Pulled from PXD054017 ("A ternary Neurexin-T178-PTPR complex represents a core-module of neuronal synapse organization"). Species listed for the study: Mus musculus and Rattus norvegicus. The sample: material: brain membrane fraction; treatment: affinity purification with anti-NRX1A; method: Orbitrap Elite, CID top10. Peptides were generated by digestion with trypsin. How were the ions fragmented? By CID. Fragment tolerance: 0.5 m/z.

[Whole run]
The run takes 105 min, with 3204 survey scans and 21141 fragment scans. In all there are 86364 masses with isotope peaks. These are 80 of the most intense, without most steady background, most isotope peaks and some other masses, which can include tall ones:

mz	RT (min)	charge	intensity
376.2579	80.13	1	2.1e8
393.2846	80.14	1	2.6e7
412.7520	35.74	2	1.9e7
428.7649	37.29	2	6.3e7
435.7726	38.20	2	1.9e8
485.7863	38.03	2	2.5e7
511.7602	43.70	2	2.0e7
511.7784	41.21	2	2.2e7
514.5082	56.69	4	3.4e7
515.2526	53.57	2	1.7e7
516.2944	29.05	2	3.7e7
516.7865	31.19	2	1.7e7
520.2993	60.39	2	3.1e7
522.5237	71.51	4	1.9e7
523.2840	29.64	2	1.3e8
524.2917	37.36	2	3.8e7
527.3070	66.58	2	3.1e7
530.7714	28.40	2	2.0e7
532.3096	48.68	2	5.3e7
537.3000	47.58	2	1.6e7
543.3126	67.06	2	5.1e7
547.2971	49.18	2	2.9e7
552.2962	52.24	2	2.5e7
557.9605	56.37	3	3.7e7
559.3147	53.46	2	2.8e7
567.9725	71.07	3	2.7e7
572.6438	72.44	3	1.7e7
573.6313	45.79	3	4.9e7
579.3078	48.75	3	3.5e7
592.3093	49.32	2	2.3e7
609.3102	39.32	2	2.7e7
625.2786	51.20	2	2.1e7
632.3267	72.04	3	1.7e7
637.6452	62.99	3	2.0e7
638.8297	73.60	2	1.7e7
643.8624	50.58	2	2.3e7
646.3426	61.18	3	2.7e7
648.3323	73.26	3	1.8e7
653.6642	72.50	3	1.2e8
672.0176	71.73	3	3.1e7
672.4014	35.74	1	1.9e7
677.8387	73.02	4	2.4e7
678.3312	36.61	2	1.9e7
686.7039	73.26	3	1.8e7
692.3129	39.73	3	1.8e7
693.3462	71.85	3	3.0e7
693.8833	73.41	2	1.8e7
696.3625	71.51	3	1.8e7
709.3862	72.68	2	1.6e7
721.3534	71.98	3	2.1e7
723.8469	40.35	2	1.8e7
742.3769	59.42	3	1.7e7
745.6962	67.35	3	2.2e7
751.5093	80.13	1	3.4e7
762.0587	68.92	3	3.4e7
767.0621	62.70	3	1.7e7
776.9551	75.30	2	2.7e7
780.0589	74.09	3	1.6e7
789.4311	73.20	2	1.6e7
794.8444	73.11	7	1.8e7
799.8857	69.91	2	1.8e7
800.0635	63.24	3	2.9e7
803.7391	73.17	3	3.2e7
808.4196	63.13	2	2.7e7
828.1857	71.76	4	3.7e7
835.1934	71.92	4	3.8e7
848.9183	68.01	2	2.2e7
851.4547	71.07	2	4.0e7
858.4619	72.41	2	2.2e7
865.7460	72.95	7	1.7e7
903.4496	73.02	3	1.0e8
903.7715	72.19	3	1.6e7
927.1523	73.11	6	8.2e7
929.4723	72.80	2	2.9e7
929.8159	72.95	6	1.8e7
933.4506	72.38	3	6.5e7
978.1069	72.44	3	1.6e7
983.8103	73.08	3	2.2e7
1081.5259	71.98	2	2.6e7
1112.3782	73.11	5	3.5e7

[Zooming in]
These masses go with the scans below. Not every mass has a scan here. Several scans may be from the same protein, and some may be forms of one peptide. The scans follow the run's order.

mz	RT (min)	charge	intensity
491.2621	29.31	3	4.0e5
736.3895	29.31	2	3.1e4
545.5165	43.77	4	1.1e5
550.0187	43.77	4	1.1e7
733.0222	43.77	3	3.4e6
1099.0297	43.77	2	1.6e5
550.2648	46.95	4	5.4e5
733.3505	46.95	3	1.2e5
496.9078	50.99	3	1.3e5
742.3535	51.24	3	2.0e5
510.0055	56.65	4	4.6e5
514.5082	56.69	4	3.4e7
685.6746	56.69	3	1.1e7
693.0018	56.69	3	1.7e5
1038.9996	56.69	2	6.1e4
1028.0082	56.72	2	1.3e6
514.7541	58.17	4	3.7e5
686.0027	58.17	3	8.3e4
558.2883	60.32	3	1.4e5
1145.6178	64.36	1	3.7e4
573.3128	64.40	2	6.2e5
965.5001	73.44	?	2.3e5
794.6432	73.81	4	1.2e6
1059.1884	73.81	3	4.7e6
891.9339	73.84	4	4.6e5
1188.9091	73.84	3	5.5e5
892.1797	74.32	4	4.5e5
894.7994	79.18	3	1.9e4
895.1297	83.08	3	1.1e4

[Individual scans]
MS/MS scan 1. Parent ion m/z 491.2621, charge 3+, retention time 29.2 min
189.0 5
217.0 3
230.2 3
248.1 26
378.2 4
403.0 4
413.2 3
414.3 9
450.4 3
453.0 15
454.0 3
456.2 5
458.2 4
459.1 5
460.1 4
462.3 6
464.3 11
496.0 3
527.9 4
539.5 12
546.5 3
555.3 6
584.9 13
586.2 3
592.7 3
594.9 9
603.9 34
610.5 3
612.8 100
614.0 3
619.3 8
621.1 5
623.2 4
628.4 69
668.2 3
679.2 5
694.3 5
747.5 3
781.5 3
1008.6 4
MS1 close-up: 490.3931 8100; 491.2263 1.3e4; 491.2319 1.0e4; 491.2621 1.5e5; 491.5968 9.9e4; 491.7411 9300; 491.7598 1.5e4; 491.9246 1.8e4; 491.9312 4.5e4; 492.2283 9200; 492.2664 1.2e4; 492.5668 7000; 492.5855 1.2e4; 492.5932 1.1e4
Ranking:
#1 DTSNLHTVKIDTK 99%
Assignments: b11 2+ at 612.8, y11 2+ at 628.4, b11-H2O 2+ at 603.9, y2 at 248.1, y12 3+ at 453.0, y10 2+ at 584.9, y11-H2O 2+ at 619.3, b10 2+ at 555.3, y4-NH3 at 459.1, y9 2+ at 527.9, y4-H2O at 458.2, b2 at 217.0, y2-H2O at 230.2, b6 at 668.2

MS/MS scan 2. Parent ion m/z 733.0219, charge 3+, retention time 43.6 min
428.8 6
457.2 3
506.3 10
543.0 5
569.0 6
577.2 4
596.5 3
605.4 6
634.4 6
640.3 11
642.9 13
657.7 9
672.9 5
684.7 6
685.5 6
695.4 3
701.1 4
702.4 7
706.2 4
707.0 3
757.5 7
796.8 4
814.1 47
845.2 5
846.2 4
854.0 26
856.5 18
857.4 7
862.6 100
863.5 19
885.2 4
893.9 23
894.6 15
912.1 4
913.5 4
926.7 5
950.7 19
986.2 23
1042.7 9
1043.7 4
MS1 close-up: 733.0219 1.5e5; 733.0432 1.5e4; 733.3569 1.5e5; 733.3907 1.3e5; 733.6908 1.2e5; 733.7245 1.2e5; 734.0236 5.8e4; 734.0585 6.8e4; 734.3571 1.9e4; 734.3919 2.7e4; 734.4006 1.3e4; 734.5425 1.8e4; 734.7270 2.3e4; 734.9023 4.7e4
Ranking:
#1 GSSNKPLNDNQWHNVMISR 99%
Assignments: y14 2+ at 862.6, y13 2+ at 814.1, y7 at 856.5, y10 2+ at 642.9, y4 at 506.3, y8 at 1042.7, y7 isotope at 857.4, y12 2+ at 757.5, y6-NH3 at 702.4, y5 at 605.4, y15 2+ at 926.7, b14 2+ at 796.8, b9 at 913.5, b16 2+ at 912.1, y8 isotope at 1043.7

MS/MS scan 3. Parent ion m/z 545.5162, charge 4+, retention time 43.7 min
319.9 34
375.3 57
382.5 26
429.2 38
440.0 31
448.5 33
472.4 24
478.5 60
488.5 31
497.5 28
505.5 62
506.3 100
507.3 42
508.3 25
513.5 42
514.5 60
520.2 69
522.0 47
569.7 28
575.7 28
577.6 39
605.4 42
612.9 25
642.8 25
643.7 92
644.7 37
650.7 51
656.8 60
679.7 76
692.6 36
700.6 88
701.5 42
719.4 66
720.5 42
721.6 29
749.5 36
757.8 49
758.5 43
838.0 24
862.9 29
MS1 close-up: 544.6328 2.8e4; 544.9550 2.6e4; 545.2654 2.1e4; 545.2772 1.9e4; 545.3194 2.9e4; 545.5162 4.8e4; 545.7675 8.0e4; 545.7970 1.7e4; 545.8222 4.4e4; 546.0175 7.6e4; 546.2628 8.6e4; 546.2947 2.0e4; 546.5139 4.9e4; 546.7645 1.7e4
Ranking:
#1 GS(-h2o)SNKPLNDNQWHNVMISR 40%
#2 GSS(-h2o)NKPLNDNQWHNVMISR 40%
#3 GSSNKPLND(-h2o)NQWHNVMISR 5%
Assignments, assuming the first: y4 at 506.3, y11 2+ at 700.6, y6 at 719.4, b10 2+ or y12 3+ at 505.5, y3 at 375.3, y12 2+ at 757.8, y5 at 605.4, y4 isotope at 507.3, b9 2+ at 448.5, y14 2+ at 862.9, b11 2+ or y14-H2O 3+ at 569.7, y14 3+ at 575.7, y10 2+ at 642.8

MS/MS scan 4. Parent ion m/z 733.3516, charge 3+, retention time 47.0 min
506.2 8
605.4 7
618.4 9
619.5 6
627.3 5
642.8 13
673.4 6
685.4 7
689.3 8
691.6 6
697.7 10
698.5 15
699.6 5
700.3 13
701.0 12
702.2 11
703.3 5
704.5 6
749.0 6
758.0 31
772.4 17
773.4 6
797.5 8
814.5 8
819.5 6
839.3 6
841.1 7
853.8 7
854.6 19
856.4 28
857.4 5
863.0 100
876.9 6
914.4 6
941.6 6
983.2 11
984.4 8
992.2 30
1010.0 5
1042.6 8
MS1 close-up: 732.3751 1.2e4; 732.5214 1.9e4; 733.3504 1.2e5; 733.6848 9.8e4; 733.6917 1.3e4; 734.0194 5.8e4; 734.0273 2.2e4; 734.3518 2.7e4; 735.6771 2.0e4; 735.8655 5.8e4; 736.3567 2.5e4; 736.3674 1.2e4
Against scan 2, this peptide measures about 0.99 Da heavier. Shared peaks include that scan's y4, y5, y7, y8, y10 2+, y12 2+, y13 2+ and y14 2+.
Ranking:
#1 GSSNKPLN(deam)DNQWHNVMISR 90%
Assignments: y14 2+ at 863.0, y12 2+ at 758.0, y7 at 856.4, y11 2+ at 700.3, y10 2+ at 642.8, y15 3+ at 618.4, y13 2+ at 814.5, b14 2+ at 797.5, y4 at 506.2, y8 at 1042.6, y5 at 605.4, b9 at 914.4, y7 isotope at 857.4

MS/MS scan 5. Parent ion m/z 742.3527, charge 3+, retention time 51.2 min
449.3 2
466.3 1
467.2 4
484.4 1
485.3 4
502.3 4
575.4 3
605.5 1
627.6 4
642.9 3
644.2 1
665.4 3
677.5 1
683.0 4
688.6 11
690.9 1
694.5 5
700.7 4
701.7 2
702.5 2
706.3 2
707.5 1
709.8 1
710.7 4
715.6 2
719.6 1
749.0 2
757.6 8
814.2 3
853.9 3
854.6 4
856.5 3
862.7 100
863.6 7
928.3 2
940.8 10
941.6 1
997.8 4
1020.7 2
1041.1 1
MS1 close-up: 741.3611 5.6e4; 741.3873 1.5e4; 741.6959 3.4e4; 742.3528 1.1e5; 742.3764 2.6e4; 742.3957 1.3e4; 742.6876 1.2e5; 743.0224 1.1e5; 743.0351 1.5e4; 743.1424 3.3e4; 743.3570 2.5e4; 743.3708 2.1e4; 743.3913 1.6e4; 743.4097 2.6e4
Against scan 2, this peptide measures about 27.99 Da heavier. Shared peaks include that scan's y7, y10 2+, y12 2+, y13 2+ and y14 2+. Moved by the same mass, divided by the ion's charge: scan 2's y15 2+ to 940.8.
Ranking:
#1 GSSNK(fo)PLNDNQWHNVMISR 70%
#2 (fo)-GSSNKPLNDNQWHNVMISR 15%
Assignments, assuming the first: y14 2+ at 862.7, y17-H2O 3+ at 688.6, y15 2+ at 940.8, y12 2+ at 757.6, b5 at 502.3, y16 2+ at 997.8, b5-NH3 at 485.3, y10 2+ at 642.9, y13 2+ at 814.2, y7 at 856.5

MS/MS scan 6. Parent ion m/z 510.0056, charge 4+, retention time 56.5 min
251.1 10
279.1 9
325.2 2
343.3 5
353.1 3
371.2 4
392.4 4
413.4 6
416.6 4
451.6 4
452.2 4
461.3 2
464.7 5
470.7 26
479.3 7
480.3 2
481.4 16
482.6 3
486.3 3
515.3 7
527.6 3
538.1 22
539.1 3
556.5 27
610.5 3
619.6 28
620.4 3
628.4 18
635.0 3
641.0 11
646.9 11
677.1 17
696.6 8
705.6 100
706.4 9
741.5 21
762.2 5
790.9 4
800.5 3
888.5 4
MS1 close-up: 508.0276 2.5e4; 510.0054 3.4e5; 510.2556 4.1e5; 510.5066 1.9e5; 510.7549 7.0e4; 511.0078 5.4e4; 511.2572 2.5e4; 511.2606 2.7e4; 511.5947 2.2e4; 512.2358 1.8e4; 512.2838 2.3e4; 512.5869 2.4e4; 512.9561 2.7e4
Ranking:
#1 VD(-h2o)SSSGLGDYLELHIHQGK 30%
#2 VDSS(-h2o)SGLGDYLELHIHQGK 25%
#3 VDS(-h2o)SSGLGDYLELHIHQGK 25%
#4 VDSSS(-h2o)GLGDYLELHIHQGK 5%
Assignments, assuming the first: y12 2+ at 705.6, y10 2+ at 619.6, y15 3+ at 556.5, y12 3+ at 470.7, y9 2+ at 538.1, b7 at 628.4, y11 2+ at 677.1, y8 2+ at 481.4, y18 3+ at 646.9, b6 at 515.3, y13 2+ at 762.2, b4 at 371.2, b9 at 800.5

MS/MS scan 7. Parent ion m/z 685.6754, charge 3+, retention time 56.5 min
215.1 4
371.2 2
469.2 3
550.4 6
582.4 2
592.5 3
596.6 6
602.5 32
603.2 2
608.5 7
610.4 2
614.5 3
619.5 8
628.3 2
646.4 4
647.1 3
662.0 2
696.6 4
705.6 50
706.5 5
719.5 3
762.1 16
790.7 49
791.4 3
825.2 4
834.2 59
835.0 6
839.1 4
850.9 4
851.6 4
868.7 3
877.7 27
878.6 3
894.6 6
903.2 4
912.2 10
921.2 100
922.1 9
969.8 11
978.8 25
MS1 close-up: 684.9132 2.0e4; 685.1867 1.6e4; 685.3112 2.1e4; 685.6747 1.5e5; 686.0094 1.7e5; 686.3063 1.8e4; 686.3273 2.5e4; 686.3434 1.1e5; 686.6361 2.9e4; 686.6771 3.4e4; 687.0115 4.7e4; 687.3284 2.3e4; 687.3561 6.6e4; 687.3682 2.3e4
Ranking:
#1 VDSSSGLGDYLELHIHQGK 99%
Assignments: y17 2+ at 921.2, y15 2+ at 834.2, y12 2+ at 705.6, y14 2+ at 790.7, y16 2+ at 877.7, y18 2+ at 978.8, y13 2+ at 762.1, y18-H2O 2+ at 969.8, y17-H2O 2+ at 912.2, y10 2+ at 619.5, b2 at 215.1, b7 at 646.4, y4 at 469.2, y6 at 719.5, b4-H2O at 371.2, y5 at 582.4, b7-H2O at 628.3

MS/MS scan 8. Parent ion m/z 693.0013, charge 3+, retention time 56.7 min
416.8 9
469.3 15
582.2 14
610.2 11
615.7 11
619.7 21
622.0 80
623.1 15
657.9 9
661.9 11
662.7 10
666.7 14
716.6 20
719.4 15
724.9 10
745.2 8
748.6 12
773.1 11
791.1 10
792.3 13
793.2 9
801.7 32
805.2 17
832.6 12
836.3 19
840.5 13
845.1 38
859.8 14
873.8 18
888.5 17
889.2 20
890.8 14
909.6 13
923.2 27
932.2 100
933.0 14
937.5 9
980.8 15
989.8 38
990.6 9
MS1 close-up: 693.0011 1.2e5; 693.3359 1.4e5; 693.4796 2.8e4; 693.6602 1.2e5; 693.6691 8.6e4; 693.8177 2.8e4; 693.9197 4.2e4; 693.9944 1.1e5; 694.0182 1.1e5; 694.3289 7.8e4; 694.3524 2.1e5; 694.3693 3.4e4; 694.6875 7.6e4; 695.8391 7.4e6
Compared with scan 7, this peptide measures about 21.98 Da heavier. Recurring here: that scan's y4 and y6. Moved by the same mass, divided by the ion's charge: scan 7's y12 2+ to 716.6, y13 2+ to 773.1, y14 2+ to 801.7, y15 2+ to 845.1, y16 2+ to 888.5.
Ranking:
#1 VDSSSGLGDYLELHIHQGK + a sodium ion in place of a proton (+21.982 Da) (site open) 90%
Assignments: y17 2+ at 932.2, y17 3+ at 622.0, y15 2+ at 845.1, y18 2+ at 989.8, y14 2+ at 801.7, y12 2+ at 716.6, b16 2+ at 873.8, b15 2+ at 805.2, y16 2+ at 888.5, y6 at 719.4, y4 at 469.3, b9 at 840.5, y7 at 832.6, b14 2+ at 748.6, y13 2+ at 773.1, b17 2+ at 937.5, y7 2+ at 416.8

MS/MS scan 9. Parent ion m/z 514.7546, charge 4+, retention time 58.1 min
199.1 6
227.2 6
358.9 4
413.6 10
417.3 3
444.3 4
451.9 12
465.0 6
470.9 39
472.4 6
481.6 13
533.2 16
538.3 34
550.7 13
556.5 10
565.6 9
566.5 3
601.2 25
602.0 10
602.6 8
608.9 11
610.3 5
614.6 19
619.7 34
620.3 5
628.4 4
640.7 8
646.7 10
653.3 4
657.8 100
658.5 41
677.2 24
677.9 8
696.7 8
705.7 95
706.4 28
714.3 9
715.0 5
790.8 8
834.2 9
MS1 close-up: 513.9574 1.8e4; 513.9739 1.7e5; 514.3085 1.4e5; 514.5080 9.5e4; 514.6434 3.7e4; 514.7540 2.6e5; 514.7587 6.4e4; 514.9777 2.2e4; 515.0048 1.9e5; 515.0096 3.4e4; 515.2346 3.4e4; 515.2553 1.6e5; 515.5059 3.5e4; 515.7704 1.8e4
Compared with scan 7, this peptide measures about 0.98 Da heavier. Recurring here: that scan's y10 2+, y12 2+, y14 2+ and y15 2+.
Ranking:
#1 VDSSSGLGDYLELHIHQ(deam)GK 85%
Assignments: y12 2+ at 705.7, y12 3+ at 470.9, y10 2+ at 619.7, y9 2+ at 538.3, y11 2+ at 677.2, b6 at 533.2, y10 3+ at 413.6, y15 2+ at 834.2, y14 2+ at 790.8, b7-H2O at 628.4, y18 3+ at 653.3, y7 2+ at 417.3

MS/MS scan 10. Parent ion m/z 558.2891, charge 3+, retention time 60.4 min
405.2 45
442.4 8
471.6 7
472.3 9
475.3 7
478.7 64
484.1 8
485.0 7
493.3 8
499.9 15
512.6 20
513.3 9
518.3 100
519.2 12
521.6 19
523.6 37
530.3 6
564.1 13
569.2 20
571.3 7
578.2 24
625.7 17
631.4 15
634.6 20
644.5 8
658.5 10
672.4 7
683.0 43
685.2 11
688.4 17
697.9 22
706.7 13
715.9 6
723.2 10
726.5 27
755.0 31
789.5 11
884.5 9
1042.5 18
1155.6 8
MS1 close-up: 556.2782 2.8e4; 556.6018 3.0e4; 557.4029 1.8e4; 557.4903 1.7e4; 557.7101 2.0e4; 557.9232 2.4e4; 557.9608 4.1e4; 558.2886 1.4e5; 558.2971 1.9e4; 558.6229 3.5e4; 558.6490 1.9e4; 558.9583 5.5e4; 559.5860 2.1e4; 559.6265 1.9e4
Ranking:
#1 LEFHN(deam)IETGIITER 90%
Assignments: y4 at 518.3, y3 at 405.2, b10 2+ at 578.2, b9 2+ at 521.6, b9 at 1042.5, y6 at 688.4, y5 at 631.4, y4 isotope at 519.2, y7 at 789.5, b12 2+ at 685.2, b7 at 884.5, b8 2+ at 493.3, b10 at 1155.6, y12 2+ at 715.9

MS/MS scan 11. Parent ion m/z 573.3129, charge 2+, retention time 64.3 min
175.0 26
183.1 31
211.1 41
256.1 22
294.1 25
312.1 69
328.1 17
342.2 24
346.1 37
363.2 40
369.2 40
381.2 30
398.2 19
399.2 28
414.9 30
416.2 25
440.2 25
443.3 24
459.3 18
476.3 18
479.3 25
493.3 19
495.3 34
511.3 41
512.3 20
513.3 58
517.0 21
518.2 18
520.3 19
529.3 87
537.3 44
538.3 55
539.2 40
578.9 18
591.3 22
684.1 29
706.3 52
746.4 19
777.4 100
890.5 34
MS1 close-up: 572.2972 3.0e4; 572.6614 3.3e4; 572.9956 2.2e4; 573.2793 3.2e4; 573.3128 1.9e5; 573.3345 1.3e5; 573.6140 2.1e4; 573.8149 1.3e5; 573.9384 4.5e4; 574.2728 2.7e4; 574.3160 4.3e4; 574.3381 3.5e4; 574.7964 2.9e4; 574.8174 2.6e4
Ranking:
#1 (fo)-NIIADPVTFK 85%
Assignments: y7 at 777.4, b5-NH3 at 538.3, y6 at 706.3, b5-H2O at 537.3, b3 at 369.2, y8 at 890.5, b4 at 440.2, y2 at 294.1, b2 at 256.1, y5 at 591.3, y9-H2O 2+ at 493.3, y4-H2O at 476.3

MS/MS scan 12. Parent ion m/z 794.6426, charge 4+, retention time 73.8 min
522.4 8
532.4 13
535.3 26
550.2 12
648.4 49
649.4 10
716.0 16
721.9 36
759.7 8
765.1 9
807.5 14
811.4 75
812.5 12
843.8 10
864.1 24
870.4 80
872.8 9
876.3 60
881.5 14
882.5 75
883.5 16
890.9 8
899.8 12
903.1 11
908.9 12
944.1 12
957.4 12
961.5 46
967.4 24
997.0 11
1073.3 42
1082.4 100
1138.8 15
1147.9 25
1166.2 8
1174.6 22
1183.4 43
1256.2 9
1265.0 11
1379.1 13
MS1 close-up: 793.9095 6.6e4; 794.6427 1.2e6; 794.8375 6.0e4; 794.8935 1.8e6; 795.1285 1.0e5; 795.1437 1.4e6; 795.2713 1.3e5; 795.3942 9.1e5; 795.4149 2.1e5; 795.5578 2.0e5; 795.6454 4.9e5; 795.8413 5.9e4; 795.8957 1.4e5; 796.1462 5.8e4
Ranking:
#1 YLSSVPSNFIGHLQSLTFNGMAYIDLC(cam)K 90%
Assignments: b20 2+ at 1082.4, y6 at 811.4, y7 at 882.5, y23 3+ at 876.3, y5 at 648.4, b22 2+ at 1183.4, b20-H2O 2+ at 1073.3, y4 at 535.3, b21 2+ at 1147.9, y26 3+ or a9 at 967.4, y7 isotope at 883.5, b21-H2O 2+ at 1138.8, b5-H2O at 532.4, b25 2+ at 1379.1, b5 at 550.2, y6 isotope at 812.5, b18 2+ or y17-H2O 2+ at 997.0, b23 2+ or y22 2+ at 1265.0, y5 isotope at 649.4, b16 2+ at 872.8, a5 at 522.4

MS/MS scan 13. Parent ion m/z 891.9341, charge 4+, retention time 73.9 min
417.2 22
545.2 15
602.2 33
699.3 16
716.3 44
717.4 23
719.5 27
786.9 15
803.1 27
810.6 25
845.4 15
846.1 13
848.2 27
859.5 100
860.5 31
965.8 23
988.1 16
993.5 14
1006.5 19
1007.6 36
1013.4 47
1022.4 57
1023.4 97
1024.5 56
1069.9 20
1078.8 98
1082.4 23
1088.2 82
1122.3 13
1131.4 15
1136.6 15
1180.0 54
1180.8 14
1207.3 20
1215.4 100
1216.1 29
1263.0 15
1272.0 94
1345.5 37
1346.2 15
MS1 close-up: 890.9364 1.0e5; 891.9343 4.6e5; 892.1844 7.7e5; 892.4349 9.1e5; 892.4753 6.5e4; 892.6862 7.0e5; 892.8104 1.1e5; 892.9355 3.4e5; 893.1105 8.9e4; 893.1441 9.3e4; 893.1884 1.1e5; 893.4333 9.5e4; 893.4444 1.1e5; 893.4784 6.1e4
Ranking:
#1 EGFQGC(cam)LASVDLNGRLPDLISDALFC(cam)NGQIER 90%
Assignments: b16 2+ at 859.5, b23 2+ at 1215.4, b20 2+ at 1078.8, y8 at 1023.4, b24 2+ at 1272.0, b19 2+ at 1022.4, y8 isotope at 1024.5, b22 2+ at 1180.0, y6 at 716.3, b25 2+ at 1345.5, y5 at 602.2, b15 2+ at 803.1, y6 isotope at 717.4, b18 2+ at 965.8, y3 at 417.2, y10 at 1207.3, y8-NH3 at 1006.5, y6-NH3 at 699.3, b8-H2O at 845.4, y9 at 1136.6, y4 at 545.2, b21 2+ at 1122.3

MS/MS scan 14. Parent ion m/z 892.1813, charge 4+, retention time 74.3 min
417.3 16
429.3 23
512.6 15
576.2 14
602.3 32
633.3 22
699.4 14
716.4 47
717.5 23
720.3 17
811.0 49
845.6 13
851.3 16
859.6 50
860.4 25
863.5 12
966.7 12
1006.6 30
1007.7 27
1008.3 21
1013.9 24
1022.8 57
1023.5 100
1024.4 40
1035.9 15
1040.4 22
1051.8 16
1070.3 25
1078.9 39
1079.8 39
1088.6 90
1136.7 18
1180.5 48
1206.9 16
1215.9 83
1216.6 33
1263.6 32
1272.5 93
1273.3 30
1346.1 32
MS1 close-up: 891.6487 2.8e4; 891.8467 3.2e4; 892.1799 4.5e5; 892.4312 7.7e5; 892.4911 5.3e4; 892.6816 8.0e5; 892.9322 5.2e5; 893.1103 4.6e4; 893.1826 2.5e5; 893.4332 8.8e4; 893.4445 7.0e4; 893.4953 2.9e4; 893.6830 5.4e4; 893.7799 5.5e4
Relative to scan 13, this peptide measures about 0.99 Da heavier. The peaks in common include scan 13's b20 2+, b22 2+, b24 2+, y3, y5, y6, y8 and y9.
Ranking:
#1 EGFQGC(cam)LASVDLN(deam)GRLPDLISDALFC(cam)NGQIER 80%
Assignments: y8 at 1023.5, b24 2+ at 1272.5, b23 2+ at 1215.9, b19 2+ at 1022.8, b22 2+ at 1180.5, y6 at 716.4, y8 isotope at 1024.4, b20 2+ at 1078.9, b25 2+ at 1346.1, y5 at 602.3, y8-NH3 at 1006.6, b20-H2O 2+ at 1070.3, b19-H2O 2+ or b19-NH3 2+ at 1013.9, y6 isotope at 717.5, y9 at 1136.7, y3 at 417.3, b16-H2O 2+ or b16-NH3 2+ at 851.3, y28 3+ at 1035.9, y8 2+ at 512.6, y6-NH3 at 699.4, b8 at 863.5

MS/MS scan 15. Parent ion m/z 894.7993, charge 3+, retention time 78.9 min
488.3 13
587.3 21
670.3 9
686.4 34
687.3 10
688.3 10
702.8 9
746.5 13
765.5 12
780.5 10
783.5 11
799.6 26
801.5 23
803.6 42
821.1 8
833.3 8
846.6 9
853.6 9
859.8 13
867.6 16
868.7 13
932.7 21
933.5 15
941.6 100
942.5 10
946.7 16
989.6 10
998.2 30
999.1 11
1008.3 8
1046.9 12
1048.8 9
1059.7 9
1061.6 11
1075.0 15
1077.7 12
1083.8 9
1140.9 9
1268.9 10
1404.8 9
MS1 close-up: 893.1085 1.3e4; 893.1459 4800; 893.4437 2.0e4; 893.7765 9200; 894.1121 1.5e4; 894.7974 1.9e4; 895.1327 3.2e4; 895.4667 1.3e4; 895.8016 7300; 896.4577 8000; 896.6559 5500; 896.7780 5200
Ranking:
#1 TTSLDGLILYNSGDGNDFIVVELVK 99%
Assignments: y17 2+ at 941.6, y15 2+ at 803.6, y6 at 686.4, y18 2+ at 998.2, y7 at 799.6, b8 at 801.5, y5 at 587.3, y8 at 946.7, y14 2+ at 746.5, y4 at 488.3, b10 at 1077.7, b8-H2O at 783.5, y9 at 1061.6, b7 at 688.3, y6 isotope at 687.3, b24 2+ at 1268.9, y13 2+ at 702.8, b10-H2O at 1059.7, b20 2+ at 1048.8, b7-H2O at 670.3, y21 2+ at 1140.9, y13 at 1404.8

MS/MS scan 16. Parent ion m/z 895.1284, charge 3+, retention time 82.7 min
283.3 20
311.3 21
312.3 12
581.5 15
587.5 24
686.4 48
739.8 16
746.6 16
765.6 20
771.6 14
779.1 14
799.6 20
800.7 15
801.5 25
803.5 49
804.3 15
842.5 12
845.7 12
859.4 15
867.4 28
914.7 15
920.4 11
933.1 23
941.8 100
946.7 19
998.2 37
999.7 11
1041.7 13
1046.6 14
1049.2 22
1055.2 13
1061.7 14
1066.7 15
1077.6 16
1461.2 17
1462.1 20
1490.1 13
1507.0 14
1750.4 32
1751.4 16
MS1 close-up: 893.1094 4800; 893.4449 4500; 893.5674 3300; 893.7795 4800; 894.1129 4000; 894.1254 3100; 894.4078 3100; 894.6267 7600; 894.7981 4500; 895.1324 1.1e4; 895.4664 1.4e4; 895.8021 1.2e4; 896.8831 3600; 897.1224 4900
Ranking:
#1 TTSLDGLILYNSGDGN(deam)DFIVVELVK 45%
#2 TTSLDGLILYN(deam)SGDGNDFIVVELVK 40%
Assignments, assuming the first: y17 2+ at 941.8, y6 at 686.4, y18 2+ at 998.2, b8 at 801.5, y5 at 587.5, y17-H2O 2+ at 933.1, b20 2+ at 1049.2, y7 at 799.6, y8 at 946.7, b10 at 1077.6, b9 at 914.7, y9 at 1061.7, y19 2+ at 1055.2, b19 2+ at 999.7

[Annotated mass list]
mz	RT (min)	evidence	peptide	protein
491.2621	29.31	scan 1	DTSNLHTVKIDTK	Nrxn1
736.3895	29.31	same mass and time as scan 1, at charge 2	DTSNLHTVKIDTK	Nrxn1
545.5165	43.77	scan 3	GS(-h2o)SNKPLNDNQWHNVMISR (site uncertain)	Nrxn1
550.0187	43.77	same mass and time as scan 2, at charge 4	GSSNKPLNDNQWHNVMISR	Nrxn1
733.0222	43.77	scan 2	GSSNKPLNDNQWHNVMISR	Nrxn1
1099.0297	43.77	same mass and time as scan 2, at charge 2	GSSNKPLNDNQWHNVMISR	Nrxn1
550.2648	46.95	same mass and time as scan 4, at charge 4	GSSNKPLN(deam)DNQWHNVMISR	Nrxn1
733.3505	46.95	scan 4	GSSNKPLN(deam)DNQWHNVMISR	Nrxn1
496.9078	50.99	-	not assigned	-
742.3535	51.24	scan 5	GSSNK(fo)PLNDNQWHNVMISR (site uncertain)	Nrxn1
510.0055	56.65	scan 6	VD(-h2o)SSSGLGDYLELHIHQGK (site uncertain)	Nrxn1
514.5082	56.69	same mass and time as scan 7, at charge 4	VDSSSGLGDYLELHIHQGK	Nrxn1
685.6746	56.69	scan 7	VDSSSGLGDYLELHIHQGK	Nrxn1
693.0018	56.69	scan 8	VDSSSGLGDYLELHIHQGK + a sodium ion in place of a proton (+21.982 Da) (site open)	Nrxn1
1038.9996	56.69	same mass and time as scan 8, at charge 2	VDSSSGLGDYLELHIHQGK plus a sodium ion in place of a proton (+21.982 Da), site not determined	Nrxn1
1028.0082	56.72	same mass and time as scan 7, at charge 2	VDSSSGLGDYLELHIHQGK	Nrxn1
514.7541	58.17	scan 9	VDSSSGLGDYLELHIHQ(deam)GK	Nrxn1
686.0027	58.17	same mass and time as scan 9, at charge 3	VDSSSGLGDYLELHIHQ(deam)GK	Nrxn1
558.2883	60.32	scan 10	LEFHN(deam)IETGIITER	Nrxn1
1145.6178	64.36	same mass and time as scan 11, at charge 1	(fo)-NIIADPVTFK	Nrxn1 (or a close relative)
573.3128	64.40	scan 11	(fo)-NIIADPVTFK	Nrxn1 (or a close relative)
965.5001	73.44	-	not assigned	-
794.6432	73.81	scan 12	YLSSVPSNFIGHLQSLTFNGMAYIDLC(cam)K	Nrxn1
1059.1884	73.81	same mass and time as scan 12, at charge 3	YLSSVPSNFIGHLQSLTFNGMAYIDLC(cam)K	Nrxn1
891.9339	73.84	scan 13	EGFQGC(cam)LASVDLNGRLPDLISDALFC(cam)NGQIER	Nrxn1
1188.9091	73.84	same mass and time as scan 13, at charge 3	EGFQGC(cam)LASVDLNGRLPDLISDALFC(cam)NGQIER	Nrxn1
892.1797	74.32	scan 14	EGFQGC(cam)LASVDLN(deam)GRLPDLISDALFC(cam)NGQIER (uncertain)	Nrxn1, if the peptide is right
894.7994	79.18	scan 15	TTSLDGLILYNSGDGNDFIVVELVK	Nrxn1
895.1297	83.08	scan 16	TTSLDGLILYNSGDGN(deam)DFIVVELVK (site uncertain)	Nrxn1

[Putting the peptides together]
- Scans 1, 2, 3, 4, 5, 6, 7, 8, 9, 10, 11, 12, 13, 15 and 16: 8 peptides of Neurexin-1 (Nrxn1, Q9CS84). These scans cover residues 849-862, 864-891, 908-917, 942-966, 984-1015, 1054-1085 and 1175-1193 of its 1514 residues. 1 of the peptides could also come from a close relative. Scan 14 may belong here too.